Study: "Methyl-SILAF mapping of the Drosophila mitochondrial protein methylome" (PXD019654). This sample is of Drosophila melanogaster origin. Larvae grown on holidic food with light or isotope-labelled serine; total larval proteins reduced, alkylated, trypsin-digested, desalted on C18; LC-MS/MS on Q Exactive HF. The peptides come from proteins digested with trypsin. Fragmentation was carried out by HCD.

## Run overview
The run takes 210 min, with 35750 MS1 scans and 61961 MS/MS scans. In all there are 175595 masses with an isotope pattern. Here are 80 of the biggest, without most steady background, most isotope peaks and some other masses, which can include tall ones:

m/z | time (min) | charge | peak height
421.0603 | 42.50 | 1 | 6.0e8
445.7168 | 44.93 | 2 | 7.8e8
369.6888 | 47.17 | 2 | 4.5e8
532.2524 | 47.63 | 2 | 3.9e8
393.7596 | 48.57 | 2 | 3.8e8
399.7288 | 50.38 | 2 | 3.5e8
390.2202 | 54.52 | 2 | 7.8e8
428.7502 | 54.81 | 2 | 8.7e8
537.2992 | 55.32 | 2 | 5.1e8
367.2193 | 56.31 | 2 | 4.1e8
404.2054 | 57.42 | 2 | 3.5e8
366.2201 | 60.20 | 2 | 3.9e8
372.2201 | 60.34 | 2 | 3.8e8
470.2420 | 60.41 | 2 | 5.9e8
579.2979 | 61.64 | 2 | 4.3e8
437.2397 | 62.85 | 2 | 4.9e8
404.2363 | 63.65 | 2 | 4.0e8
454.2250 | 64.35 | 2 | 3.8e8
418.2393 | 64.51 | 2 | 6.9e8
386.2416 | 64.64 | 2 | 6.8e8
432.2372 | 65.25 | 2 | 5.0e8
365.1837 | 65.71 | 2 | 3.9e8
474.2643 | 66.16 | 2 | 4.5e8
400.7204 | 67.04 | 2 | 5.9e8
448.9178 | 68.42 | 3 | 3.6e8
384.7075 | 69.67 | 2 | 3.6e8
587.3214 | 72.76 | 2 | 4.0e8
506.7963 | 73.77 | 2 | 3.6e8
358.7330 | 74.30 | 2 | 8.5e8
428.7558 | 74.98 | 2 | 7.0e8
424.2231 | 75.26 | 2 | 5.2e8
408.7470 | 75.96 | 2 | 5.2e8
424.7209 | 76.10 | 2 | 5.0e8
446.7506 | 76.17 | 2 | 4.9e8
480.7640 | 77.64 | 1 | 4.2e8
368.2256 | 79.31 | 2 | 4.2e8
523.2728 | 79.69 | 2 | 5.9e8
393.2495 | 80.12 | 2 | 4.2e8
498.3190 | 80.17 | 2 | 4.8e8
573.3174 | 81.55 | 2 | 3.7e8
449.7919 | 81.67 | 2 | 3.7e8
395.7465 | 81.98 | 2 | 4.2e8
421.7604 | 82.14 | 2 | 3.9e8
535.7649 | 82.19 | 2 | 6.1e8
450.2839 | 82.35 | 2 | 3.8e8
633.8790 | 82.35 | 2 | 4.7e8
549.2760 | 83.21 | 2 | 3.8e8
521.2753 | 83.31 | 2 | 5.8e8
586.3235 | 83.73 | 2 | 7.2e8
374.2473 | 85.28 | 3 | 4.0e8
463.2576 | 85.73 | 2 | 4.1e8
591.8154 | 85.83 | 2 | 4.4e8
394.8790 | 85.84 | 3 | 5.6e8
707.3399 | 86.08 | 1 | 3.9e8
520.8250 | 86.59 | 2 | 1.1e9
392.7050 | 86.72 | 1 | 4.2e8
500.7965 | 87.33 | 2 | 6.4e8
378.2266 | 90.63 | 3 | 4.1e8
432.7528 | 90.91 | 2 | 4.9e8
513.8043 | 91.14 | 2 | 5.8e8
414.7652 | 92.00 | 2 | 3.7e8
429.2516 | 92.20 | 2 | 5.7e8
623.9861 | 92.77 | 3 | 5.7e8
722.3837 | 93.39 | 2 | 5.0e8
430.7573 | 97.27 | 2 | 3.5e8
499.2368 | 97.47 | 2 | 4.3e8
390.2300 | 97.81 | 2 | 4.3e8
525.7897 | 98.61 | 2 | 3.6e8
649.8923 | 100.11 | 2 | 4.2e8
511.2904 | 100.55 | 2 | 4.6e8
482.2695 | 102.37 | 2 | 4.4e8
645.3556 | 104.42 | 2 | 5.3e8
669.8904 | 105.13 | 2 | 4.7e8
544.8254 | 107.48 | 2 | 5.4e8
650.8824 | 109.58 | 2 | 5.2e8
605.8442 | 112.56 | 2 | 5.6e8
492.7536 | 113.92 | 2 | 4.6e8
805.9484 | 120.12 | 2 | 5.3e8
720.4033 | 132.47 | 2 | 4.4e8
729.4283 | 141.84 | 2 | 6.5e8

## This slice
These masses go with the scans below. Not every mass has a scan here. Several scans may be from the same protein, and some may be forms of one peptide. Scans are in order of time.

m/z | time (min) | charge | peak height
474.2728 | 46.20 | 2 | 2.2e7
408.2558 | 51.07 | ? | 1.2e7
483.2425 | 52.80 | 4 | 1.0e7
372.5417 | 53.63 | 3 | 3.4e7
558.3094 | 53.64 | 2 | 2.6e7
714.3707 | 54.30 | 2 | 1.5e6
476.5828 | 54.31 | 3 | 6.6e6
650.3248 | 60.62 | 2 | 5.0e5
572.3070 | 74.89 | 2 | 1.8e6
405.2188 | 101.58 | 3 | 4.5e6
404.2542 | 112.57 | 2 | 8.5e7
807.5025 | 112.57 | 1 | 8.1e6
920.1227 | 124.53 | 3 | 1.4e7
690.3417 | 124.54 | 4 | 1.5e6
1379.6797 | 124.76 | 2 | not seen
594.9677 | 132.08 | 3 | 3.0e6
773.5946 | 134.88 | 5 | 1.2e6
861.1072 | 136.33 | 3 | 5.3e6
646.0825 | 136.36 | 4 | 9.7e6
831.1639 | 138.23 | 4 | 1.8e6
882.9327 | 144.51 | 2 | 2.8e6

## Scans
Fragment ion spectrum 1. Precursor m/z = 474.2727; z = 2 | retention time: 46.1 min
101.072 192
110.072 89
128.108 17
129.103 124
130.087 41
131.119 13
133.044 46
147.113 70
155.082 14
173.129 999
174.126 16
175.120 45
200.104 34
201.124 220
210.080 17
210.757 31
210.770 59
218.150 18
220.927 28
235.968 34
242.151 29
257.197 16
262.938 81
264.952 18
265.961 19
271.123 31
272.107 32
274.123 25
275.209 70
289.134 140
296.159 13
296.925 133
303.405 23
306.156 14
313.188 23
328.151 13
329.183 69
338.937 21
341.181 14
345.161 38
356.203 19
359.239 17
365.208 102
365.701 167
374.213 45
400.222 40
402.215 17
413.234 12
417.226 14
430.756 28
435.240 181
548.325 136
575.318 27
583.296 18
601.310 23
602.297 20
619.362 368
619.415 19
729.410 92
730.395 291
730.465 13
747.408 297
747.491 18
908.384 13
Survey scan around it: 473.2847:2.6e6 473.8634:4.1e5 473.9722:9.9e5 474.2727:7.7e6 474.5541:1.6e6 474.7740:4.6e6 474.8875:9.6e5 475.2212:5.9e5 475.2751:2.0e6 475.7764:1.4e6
Peak identities: 173.129 a2, 619.362 y5, 730.395 y6-NH3, 201.124 b2, 101.072 imm(Q), 435.240 y3, 365.701 y6-NH3++, 289.134 internal C[Carbamidomethyl]K, 548.325 y4, 129.103 y1-H2O, 147.113 y1, 275.209 y2, 329.183 b3, 133.044 imm(C(cam)), 374.213 y6++, 130.087 y1-NH3, 400.222 b4, 345.161 internal AIC[Carbamidomethyl], 200.104 internal QA, 242.151 internal LQ, 430.756 y7++, 274.123 internal IC[Carbamidomethyl], 313.188 internal LQA, 257.197 y2-H2O, 417.226 y3-H2O
Peptide: SLQAIC[Carbamidomethyl]KK
Certainty: 99%
Source protein: (S)-3-amino-2-methylpropionate transaminase (Gabat, Q8MYV0)

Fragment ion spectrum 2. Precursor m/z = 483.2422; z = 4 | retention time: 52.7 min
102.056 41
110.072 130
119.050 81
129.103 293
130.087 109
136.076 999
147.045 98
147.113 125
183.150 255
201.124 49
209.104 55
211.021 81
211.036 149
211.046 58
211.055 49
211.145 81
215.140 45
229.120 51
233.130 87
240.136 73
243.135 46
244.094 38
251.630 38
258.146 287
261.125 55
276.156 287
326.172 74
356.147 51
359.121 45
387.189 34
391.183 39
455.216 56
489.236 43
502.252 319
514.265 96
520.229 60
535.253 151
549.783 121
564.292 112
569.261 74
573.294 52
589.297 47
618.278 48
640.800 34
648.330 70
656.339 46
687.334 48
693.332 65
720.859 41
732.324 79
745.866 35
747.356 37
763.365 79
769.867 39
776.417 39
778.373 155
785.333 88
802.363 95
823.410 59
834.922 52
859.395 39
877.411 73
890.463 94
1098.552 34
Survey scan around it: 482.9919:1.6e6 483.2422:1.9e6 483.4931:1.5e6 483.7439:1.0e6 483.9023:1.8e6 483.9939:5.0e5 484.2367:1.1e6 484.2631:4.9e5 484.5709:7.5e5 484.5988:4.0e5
Peak identities: 136.076 imm(Y), 129.103 y1-H2O, 276.156 y2, 258.146 y2-H2O, 183.150 internal PL-CO, 778.373 y13++, 110.072 imm(H), 147.113 y1, 549.783 y9++, 130.087 y1-NH3, 514.265 y8++, 890.463 y7, 233.130 a2, 211.145 internal PL, 732.324 b6, 326.172 internal PLD, 569.261 internal PLDEN, 648.330 y5, 520.229 y4, 455.216 internal PLDE, 261.125 b2, 209.104 internal AH, 834.922 y14++, 229.120 internal LD, 201.124 internal LD-CO, 618.278 b5, 589.297 y15+++, 656.339 y11++, 359.121 internal DEN, 489.236 b4, 720.859 y12++, 102.056 imm(E), 776.417 y6, 769.867 y13-NH3++, 391.183 y3, 244.094 internal EN, 1098.552 y9
Peptide: YPLDENVAHNKKEDEK with an M+1 precursor
Certainty: 99%
Source protein: (S)-3-amino-2-methylpropionate transaminase (Gabat, Q8MYV0)

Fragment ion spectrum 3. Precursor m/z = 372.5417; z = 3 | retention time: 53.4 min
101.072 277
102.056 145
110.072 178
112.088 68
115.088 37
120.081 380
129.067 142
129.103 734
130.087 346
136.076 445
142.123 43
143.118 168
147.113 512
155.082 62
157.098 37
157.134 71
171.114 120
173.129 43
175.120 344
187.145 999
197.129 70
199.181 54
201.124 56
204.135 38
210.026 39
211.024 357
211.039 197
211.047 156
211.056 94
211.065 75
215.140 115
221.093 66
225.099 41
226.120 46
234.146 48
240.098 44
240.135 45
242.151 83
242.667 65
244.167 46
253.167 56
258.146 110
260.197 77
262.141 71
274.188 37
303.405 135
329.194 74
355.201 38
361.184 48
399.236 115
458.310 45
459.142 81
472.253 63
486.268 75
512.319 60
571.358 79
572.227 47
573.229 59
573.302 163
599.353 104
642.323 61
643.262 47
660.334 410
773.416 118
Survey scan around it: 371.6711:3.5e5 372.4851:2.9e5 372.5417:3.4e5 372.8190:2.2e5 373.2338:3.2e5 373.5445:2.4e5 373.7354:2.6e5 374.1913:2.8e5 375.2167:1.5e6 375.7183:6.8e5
Peak identities: 187.145 a2, 129.103 y1-H2O, 147.113 y1, 660.334 y6, 130.087 y1-NH3, 110.072 imm(H), 573.302 y5, 773.416 y7, 215.140 b2, 242.151 internal LGA, 197.129 b2-H2O, 472.253 y4, 642.323 y6-H2O, 234.146 y2, 244.167 a3
Peptide: TLGALSTTHSK
Certainty: 99%
Source protein: (S)-3-amino-2-methylpropionate transaminase (Gabat, Q8MYV0)

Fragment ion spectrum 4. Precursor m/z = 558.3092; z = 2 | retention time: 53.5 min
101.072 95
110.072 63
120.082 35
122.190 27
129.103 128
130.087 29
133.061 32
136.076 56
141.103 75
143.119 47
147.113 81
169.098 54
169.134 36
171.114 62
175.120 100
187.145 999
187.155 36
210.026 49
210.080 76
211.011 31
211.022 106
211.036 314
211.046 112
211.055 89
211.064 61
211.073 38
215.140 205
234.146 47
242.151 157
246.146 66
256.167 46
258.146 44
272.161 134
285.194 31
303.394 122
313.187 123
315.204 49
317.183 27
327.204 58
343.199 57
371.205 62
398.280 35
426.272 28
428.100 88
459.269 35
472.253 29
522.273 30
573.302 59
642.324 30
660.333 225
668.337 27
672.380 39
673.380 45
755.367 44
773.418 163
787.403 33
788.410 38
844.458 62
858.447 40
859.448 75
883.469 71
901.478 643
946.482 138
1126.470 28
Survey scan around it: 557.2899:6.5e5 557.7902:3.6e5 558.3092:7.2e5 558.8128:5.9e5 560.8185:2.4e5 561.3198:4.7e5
Same neutral mass as scan 3, in a different charge state and at about the same time. The peaks in common include scan 3's b2, y1, y2, y4, y5, y6 and y7.
Peak identities: 187.145 a2, 901.478 y9, 660.333 y6, 215.140 b2, 773.418 y7, 242.151 internal LGA, 272.161 b3, 129.103 y1-H2O, 147.113 y1, 883.469 y9-H2O, 110.072 imm(H), 371.205 y3, 844.458 y8, 171.114 internal LG, 573.302 y5, 343.199 b4, 315.204 a4, 143.119 internal LG-CO, 234.146 y2, 642.324 y6-H2O, 472.253 y4, 130.087 y1-NH3
Peptide: TLGALSTTHSK
Certainty: 99%
Source protein: (S)-3-amino-2-methylpropionate transaminase (Gabat, Q8MYV0)

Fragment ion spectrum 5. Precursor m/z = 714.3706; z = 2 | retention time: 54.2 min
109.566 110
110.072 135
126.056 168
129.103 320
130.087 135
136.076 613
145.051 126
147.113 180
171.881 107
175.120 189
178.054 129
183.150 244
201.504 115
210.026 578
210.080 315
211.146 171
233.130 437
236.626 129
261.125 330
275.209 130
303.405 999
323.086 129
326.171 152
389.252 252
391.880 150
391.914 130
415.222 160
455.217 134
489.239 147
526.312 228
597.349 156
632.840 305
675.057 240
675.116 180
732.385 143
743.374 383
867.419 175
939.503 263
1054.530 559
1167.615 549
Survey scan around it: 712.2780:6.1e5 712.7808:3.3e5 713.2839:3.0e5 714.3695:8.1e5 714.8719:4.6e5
Peak identities: 136.076 imm(Y), 1054.530 y9, 1167.615 y10, 233.130 a2, 261.125 b2, 129.103 y1-H2O, 632.840 y11++, 939.503 y8, 389.252 y3, 183.150 internal PL-CO, 526.312 y4, 147.113 y1, 211.146 internal PL, 597.349 y5, 326.171 internal PLD, 489.239 b4, 130.087 y1-NH3, 110.072 imm(H), 455.217 internal PLDE, 275.209 y2
Peptide: YPLDENVAHNKK
Certainty: 99%
Source protein: (S)-3-amino-2-methylpropionate transaminase (Gabat, Q8MYV0)

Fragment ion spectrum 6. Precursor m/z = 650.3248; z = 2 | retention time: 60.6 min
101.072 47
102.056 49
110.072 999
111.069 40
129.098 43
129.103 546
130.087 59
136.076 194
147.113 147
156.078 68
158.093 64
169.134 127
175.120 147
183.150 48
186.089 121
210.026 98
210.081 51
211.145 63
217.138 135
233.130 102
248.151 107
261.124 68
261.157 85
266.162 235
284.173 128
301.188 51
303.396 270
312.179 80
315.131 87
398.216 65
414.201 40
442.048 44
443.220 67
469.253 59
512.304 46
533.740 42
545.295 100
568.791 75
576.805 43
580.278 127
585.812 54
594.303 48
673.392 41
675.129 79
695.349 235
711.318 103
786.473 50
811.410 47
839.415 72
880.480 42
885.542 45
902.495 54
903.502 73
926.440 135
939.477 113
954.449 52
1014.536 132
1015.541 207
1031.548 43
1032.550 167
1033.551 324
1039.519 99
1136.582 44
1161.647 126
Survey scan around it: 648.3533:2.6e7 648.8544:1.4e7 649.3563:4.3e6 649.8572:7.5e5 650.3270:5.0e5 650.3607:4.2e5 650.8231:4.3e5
Against scan 5, this peptide measures about 128.09 Da lighter. Shared peaks include scan 5's b2 and y1. Moved by the same mass: scan 5's y3 to 261.157 (y2 here), y4 to 398.216 (y3 here), y5 to 469.253 (y4 here), y8 to 811.410 (y7 here), y9 to 926.440 (y8 here).
Peak identities: 110.072 imm(H), 129.103 y1-H2O, 136.076 imm(Y), 147.113 y1, 926.440 y8, 233.130 a2, 1039.519 y9, 261.157 y2, 568.791 y10++, 261.124 b2, 398.216 y3, 130.087 y1-NH3, 469.253 y4, 102.056 imm(E), 811.410 y7, 1136.582 y10, 414.201 internal ENVA
Peptide: YPLDENVAHNK
Certainty: 99%
Source protein: (S)-3-amino-2-methylpropionate transaminase (Gabat, Q8MYV0)

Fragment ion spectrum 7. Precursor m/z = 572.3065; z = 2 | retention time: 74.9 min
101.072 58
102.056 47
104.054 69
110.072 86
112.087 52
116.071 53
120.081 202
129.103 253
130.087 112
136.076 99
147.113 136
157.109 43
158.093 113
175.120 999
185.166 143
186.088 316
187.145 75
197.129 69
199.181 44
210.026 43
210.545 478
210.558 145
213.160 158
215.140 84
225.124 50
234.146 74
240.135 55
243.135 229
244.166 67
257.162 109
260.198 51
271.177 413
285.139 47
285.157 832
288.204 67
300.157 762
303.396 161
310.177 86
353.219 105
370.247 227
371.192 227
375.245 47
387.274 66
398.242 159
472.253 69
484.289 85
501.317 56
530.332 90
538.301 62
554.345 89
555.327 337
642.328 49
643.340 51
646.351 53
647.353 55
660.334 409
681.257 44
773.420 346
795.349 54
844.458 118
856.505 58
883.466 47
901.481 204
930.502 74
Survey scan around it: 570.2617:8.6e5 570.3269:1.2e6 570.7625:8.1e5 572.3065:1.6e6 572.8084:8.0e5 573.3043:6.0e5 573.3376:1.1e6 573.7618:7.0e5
Relative to scan 4, the neutral mass is about 27.99 Da heavier. The peaks in common include scan 4's y1, y2, y4, y6, y7, y8 and y9. Moved by the same mass: that scan's b2 to 243.135, b3 to 300.157, b4 to 371.192.
Peak identities: 300.157 b3, 660.334 y6, 773.420 y7, 129.103 y1-H2O, 243.135 b2, 371.192 b4, 901.481 y9, 147.113 y1, 844.458 y8, 130.087 y1-NH3, 110.072 imm(H), 215.140 a2, 234.146 y2, 472.253 y4, 225.124 b2-H2O, 642.328 y6-H2O, 883.466 y9-H2O, 102.056 a1
Peptide: [Formyl]-TLGALSTTHSK
Certainty: 85%
Source protein: (S)-3-amino-2-methylpropionate transaminase (Gabat, Q8MYV0)

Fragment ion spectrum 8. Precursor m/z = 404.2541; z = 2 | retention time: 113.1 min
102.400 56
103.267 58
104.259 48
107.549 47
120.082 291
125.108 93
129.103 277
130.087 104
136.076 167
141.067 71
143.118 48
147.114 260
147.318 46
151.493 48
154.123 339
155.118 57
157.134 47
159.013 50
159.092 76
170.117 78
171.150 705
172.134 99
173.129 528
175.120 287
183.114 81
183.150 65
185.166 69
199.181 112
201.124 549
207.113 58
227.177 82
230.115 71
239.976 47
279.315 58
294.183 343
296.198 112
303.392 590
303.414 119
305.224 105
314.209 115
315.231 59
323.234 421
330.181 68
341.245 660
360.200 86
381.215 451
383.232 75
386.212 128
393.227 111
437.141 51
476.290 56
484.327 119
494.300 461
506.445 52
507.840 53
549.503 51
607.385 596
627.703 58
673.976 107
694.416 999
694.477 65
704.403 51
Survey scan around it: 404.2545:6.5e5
Peak identities: 694.416 y6, 607.385 y5, 201.124 b2, 173.129 a2, 494.300 y4, 381.215 y3, 294.183 y2, 120.082 imm(F), 129.103 y1-H2O, 147.114 y1, 314.209 b3, 199.181 internal IL-CO, 296.198 b3-H2O, 130.087 y1-NH3, 227.177 internal IL, 183.114 b2-H2O, 476.290 y4-H2O
Peptide: LSILSFK
Certainty: 99%
Source protein: (S)-3-amino-2-methylpropionate transaminase (Gabat, Q8MYV0)

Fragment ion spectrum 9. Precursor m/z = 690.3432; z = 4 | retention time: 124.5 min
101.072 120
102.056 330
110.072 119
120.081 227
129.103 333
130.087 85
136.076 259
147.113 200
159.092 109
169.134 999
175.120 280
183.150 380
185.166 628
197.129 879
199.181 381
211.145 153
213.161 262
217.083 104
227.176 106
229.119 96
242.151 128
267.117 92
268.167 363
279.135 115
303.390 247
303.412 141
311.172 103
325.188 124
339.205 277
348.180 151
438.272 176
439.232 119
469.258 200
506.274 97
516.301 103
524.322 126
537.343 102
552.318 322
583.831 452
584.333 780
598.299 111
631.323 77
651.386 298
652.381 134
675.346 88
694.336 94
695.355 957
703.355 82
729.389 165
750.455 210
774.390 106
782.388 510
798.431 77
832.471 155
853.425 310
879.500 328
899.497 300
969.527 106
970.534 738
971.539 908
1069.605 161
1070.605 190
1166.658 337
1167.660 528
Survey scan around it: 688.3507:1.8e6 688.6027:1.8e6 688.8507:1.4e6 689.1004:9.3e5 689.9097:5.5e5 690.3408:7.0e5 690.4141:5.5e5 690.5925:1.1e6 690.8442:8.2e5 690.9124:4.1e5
Peak identities: 695.355 y5, 782.388 y6, 268.167 internal PVA, 102.056 imm(E), 879.500 b9, 552.318 b6, 853.425 y7, 651.386 b7, 175.120 y1, 339.205 internal PIQ, 120.081 imm(F), 750.455 b8, 469.258 y3, 438.272 internal PVAGI, 348.180 y5++, 242.151 internal AGI, 524.322 a6, 325.188 internal PVAG, 101.072 imm(Q), 439.232 b5, 598.299 y4, 311.172 b3, 537.343 internal PVAGIV
Peptide: NPVAGIVVEPIQSEGGDNEASPEFFR
Certainty: 90%
Source protein: (S)-3-amino-2-methylpropionate transaminase (Gabat, Q8MYV0)

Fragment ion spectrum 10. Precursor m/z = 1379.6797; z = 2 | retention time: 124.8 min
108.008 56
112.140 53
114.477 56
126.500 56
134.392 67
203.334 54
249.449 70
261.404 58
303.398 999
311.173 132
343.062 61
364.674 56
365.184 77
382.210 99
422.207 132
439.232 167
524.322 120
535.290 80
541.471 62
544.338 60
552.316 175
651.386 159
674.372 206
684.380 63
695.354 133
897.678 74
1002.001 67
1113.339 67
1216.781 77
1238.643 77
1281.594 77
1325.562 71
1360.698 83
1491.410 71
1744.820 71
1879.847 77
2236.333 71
Same neutral mass as scan 9, in a different charge state and at about the same time. Shared peaks include scan 9's b3, b5, b6, b7 and y5.
Peak identities: 552.316 b6, 439.232 b5, 651.386 b7, 695.354 y5, 311.173 b3, 422.207 b5-NH3, 524.322 a6, 382.210 b4, 535.290 b6-NH3, 1879.847 y17, 365.184 b4-NH3
Peptide: NPVAGIVVEPIQSEGGDNEASPEFFR
Certainty: 90%
Source protein: (S)-3-amino-2-methylpropionate transaminase (Gabat, Q8MYV0)

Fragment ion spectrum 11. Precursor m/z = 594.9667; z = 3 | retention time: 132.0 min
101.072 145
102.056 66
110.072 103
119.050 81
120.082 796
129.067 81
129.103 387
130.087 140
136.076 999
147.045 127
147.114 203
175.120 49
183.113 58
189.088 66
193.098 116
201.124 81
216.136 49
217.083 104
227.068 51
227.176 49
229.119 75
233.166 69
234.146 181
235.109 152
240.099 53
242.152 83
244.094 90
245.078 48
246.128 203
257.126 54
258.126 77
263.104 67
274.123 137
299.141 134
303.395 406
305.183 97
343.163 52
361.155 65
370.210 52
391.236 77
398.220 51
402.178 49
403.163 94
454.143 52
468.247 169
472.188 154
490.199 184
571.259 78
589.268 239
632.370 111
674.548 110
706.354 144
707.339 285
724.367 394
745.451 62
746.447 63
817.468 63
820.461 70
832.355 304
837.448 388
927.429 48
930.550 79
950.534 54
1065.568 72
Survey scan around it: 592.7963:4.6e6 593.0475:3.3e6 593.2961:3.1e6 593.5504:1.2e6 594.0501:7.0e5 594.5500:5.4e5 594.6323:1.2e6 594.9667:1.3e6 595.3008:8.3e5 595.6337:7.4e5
Peak identities: 136.076 imm(Y), 724.367 y6, 837.448 y7, 129.103 y1-H2O, 832.355 b7, 707.339 y6-NH3, 589.268 b5, 147.114 y1, 246.128 a2, 490.199 b4, 234.146 y2, 468.247 y4, 472.188 b4-H2O, 235.109 internal YA, 101.072 imm(Q), 706.354 y6-H2O, 130.087 y1-NH3, 274.123 b2, 217.083 internal SE, 305.183 y3, 244.094 internal QD, 242.152 internal IQ, 201.124 internal LS, 571.259 b5-H2O, 229.119 internal EV, 1065.568 y9, 102.056 imm(E), 189.088 internal SE-CO, 361.155 b3, 183.113 internal LS-H2O, 950.534 y8, 257.126 internal QQ, 370.210 internal IQQ, 343.163 internal VQD, 227.176 internal LI, 216.136 y2-H2O, 927.429 b8-H2O
Peptide: C[Carbamidomethyl]LSEVQDLIQQYASK with an M+1 precursor
Certainty: 99%
Source protein: (S)-3-amino-2-methylpropionate transaminase (Gabat, Q8MYV0)

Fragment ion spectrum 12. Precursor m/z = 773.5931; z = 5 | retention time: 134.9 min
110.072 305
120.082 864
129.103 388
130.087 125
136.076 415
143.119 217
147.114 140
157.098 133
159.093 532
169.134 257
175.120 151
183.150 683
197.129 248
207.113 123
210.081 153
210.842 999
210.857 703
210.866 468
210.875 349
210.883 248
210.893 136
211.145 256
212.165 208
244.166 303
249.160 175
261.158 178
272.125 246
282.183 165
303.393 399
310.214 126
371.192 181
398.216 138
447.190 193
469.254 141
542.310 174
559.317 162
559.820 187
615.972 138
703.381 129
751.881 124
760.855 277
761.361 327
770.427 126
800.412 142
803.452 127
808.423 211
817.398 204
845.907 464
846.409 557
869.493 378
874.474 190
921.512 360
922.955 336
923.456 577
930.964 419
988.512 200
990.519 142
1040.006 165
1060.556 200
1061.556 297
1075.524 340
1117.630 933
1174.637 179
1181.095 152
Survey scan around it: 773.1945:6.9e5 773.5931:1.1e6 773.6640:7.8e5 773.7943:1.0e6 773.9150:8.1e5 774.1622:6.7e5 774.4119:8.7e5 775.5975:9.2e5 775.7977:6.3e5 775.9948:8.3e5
Peak identities: 120.082 imm(F), 923.456 y15++ iso1, 159.093 imm(W), 136.076 imm(Y), 129.103 y1-H2O, 869.493 b7, 1075.524 y18++, 922.955 y15++, 110.072 imm(H), 447.190 internal PSFD, 261.158 y2, 249.160 a2, 542.310 b4, 282.183 internal PIA, 1040.006 y17++, 469.254 y4, 147.114 y1, 398.216 y3, 770.427 b6, 130.087 y1-NH3
Peptide: YIHKLDVPSFDWPIASFPEYRYPLDENVAHNK with an M+3 precursor
Certainty: 90%
Source protein: (S)-3-amino-2-methylpropionate transaminase (Gabat, Q8MYV0)

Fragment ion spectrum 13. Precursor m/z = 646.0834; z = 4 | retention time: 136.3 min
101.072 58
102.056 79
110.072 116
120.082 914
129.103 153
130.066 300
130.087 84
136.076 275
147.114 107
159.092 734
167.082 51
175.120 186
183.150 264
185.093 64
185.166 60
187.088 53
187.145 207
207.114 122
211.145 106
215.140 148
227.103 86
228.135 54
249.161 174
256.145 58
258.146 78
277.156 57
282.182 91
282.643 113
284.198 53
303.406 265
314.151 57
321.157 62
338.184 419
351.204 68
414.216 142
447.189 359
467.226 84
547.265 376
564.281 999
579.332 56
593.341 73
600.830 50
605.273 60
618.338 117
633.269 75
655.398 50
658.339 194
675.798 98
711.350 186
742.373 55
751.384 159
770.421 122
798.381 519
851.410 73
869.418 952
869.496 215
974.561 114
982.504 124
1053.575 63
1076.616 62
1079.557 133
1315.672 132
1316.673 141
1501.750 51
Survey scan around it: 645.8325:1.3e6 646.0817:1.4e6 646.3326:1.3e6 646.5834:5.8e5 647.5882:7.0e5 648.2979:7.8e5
Peak identities: 564.281 y4, 869.418 y7, 120.082 imm(F), 159.092 imm(W), 798.381 y6, 338.184 y2, 447.189 internal PSFD, 136.076 imm(Y), 183.150 internal PI-CO, 869.496 b7, 658.339 b11++, 711.350 y5, 175.120 y1, 249.161 a2, 751.384 b12++, 414.216 b3, 1316.673 b11 iso1, 1079.557 y9, 1315.672 b11, 982.504 y8, 770.421 b6, 110.072 imm(H), 282.643 y4++, 211.145 internal PI, 282.182 internal PIA, 227.103 internal PE, 467.226 y3, 102.056 imm(E), 633.269 internal PSFDW, 851.410 y7-H2O, 185.093 internal PS, 1053.575 b9, 321.157 y2-NH3, 277.156 b2, 742.373 b12-H2O++, 167.082 internal PS-H2O, 1501.750 b12, 600.830 b10++, 655.398 b5
Peptide: YIHKLDVPSFDWPIASFPEYR with an M+1 precursor
Certainty: 99%
Source protein: (S)-3-amino-2-methylpropionate transaminase (Gabat, Q8MYV0)

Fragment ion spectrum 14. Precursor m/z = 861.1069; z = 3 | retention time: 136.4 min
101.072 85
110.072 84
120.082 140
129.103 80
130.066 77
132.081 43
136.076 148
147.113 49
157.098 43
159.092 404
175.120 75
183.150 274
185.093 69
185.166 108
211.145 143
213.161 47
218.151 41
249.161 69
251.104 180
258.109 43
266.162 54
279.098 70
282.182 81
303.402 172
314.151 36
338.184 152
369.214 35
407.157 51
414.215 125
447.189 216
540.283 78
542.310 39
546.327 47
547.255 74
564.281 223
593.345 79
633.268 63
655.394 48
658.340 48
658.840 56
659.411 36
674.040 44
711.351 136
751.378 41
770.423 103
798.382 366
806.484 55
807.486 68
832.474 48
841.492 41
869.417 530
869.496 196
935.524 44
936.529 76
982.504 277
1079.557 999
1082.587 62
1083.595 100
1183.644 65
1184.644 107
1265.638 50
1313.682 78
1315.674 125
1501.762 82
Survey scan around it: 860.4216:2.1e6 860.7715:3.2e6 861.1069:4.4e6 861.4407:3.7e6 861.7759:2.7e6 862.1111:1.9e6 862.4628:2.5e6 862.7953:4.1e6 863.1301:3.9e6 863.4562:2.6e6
Peak identities: 1079.557 y9, 869.417 y7, 159.092 imm(W), 798.382 y6, 982.504 y8, 183.150 internal PI-CO, 564.281 y4, 447.189 internal PSFD, 869.496 b7, 338.184 y2, 136.076 imm(Y), 211.145 internal PI, 120.082 imm(F), 711.351 y5, 1315.674 b11, 414.215 b3, 770.423 b6, 110.072 imm(H), 1501.762 b12, 282.182 internal PIA, 540.283 y9++, 175.120 y1, 547.255 y4-NH3, 249.161 a2, 185.093 internal PS, 633.268 internal PSFDW, 658.840 b11++ iso1, 266.162 internal HK, 1265.638 y10, 658.340 b11++, 655.394 b5, 157.098 internal PS-CO, 751.378 b12++, 841.492 a7, 542.310 b4, 369.214 internal PIAS
Peptide: YIHKLDVPSFDWPIASFPEYR with an M+1 precursor
Certainty: 99%
Source protein: (S)-3-amino-2-methylpropionate transaminase (Gabat, Q8MYV0)

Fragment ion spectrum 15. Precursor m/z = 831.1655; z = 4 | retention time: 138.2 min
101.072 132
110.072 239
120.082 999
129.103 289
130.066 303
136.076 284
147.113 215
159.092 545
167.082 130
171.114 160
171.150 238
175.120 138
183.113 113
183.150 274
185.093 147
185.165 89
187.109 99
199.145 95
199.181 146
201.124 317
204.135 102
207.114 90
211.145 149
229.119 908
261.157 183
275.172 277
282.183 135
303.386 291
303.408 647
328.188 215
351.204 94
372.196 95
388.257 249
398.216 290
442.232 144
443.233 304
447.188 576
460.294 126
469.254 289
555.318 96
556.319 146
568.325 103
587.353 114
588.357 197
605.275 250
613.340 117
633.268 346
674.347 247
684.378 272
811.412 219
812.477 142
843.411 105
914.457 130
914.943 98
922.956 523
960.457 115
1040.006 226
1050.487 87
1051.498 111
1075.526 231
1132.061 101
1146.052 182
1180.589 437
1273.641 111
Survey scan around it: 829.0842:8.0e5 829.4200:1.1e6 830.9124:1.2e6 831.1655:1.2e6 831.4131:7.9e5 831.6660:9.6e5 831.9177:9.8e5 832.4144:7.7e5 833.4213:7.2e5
Peak identities: 120.082 imm(F), 229.119 b2, 447.188 internal PSFD, 159.092 imm(W), 922.956 y15++, 1180.589 y20++, 633.268 internal PSFDW, 201.124 a2, 398.216 y3, 469.254 y4, 129.103 y1-H2O, 136.076 imm(Y), 183.150 internal PI-CO, 110.072 imm(H), 1075.526 y18++, 1040.006 y17++, 811.412 y7, 147.113 y1, 328.188 b3, 261.157 y2, 171.114 internal VA, 211.145 internal PI, 185.093 internal PS, 282.183 internal PIA, 167.082 internal PS-H2O, 613.340 internal PIASFP, 960.457 b8, 1273.641 y21++, 568.325 y5, 1132.061 y19++
Peptide: LDVPSFDWPIASFPEYRYPLDENVAHNK with an M+2 precursor
Certainty: 99%
Source protein: (S)-3-amino-2-methylpropionate transaminase (Gabat, Q8MYV0)

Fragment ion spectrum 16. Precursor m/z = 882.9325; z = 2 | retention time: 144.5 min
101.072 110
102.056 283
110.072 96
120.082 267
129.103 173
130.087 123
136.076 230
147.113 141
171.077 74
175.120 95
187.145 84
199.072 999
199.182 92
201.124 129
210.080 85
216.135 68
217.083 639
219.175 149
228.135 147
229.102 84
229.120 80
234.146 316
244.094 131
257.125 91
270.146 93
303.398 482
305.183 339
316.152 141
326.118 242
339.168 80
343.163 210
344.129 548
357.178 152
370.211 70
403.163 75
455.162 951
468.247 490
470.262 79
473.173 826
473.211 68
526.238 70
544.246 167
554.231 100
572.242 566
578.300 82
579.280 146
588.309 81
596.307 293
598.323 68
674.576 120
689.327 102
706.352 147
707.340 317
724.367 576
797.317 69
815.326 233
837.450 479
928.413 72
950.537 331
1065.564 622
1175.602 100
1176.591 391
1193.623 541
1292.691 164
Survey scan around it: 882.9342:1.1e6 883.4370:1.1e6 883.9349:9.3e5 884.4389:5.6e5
Peak identities: 199.072 internal SE-H2O, 455.162 b4-H2O, 473.173 b4, 217.083 internal SE, 1065.564 y9, 724.367 y6, 572.242 b5, 344.129 b3, 1193.623 y10, 468.247 y4, 837.450 y7, 1176.591 y10-NH3, 305.183 y3, 950.537 y8, 707.340 y6-NH3, 234.146 y2, 596.307 y5, 102.056 imm(E), 326.118 b3-H2O, 815.326 b7, 136.076 imm(Y), 343.163 internal VQD, 129.103 y1-H2O, 544.246 a5, 1292.691 y11, 357.178 internal EVQ, 706.352 y6-H2O, 228.135 internal VQ, 579.280 y5-NH3, 316.152 internal SEV, 147.113 y1, 244.094 internal QD, 201.124 internal LS, 130.087 y1-NH3, 101.072 imm(Q), 554.231 b5-H2O, 1175.602 y10-H2O, 257.125 internal QQ, 229.102 a2, 578.300 y5-H2O, 588.309 y10-H2O++, 229.120 internal EV, 339.168 internal EVQ-H2O, 470.262 internal QDLI, 928.413 b8, 370.211 internal IQQ, 797.317 b7-H2O, 216.135 y2-H2O
Peptide: C[Pyro-carbamidomethyl]LSEVQDLIQQYASK
Certainty: 70%
Source protein: (S)-3-amino-2-methylpropionate transaminase (Gabat, Q8MYV0), if the peptide is right

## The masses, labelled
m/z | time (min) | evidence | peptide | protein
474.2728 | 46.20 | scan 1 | SLQAIC[Carbamidomethyl]KK | Gabat
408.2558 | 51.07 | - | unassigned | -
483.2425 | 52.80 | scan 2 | YPLDENVAHNKKEDEK with an M+1 precursor | Gabat
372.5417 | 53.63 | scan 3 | TLGALSTTHSK | Gabat
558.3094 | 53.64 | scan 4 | TLGALSTTHSK | Gabat
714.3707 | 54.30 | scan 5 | YPLDENVAHNKK | Gabat
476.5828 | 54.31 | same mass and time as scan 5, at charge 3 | YPLDENVAHNKK | Gabat
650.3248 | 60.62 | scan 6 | YPLDENVAHNK | Gabat
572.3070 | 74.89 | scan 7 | [Formyl]-TLGALSTTHSK | Gabat
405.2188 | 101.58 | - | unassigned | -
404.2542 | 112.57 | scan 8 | LSILSFK | Gabat
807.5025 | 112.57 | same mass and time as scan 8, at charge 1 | LSILSFK | Gabat
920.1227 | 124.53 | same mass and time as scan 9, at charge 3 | NPVAGIVVEPIQSEGGDNEASPEFFR | Gabat
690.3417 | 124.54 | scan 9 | NPVAGIVVEPIQSEGGDNEASPEFFR | Gabat
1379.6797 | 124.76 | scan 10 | NPVAGIVVEPIQSEGGDNEASPEFFR | Gabat
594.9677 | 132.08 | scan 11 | C[Carbamidomethyl]LSEVQDLIQQYASK with an M+1 precursor | Gabat
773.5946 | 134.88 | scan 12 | YIHKLDVPSFDWPIASFPEYRYPLDENVAHNK with an M+3 precursor | Gabat
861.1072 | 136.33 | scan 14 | YIHKLDVPSFDWPIASFPEYR with an M+1 precursor | Gabat
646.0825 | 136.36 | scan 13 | YIHKLDVPSFDWPIASFPEYR with an M+1 precursor | Gabat
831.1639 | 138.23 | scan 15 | LDVPSFDWPIASFPEYRYPLDENVAHNK with an M+2 precursor | Gabat
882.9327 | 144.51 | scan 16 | C[Pyro-carbamidomethyl]LSEVQDLIQQYASK (uncertain) | Gabat, if the peptide is right

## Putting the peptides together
- Scans 1, 2, 3, 4, 5, 6, 7, 8, 9, 10, 11, 12, 13, 14 and 15: 11 peptides of (S)-3-amino-2-methylpropionate transaminase (Gabat, Q8MYV0). These scans cover residues 196-202 and 209-305 of its 486 residues. Scan 16 may belong here too.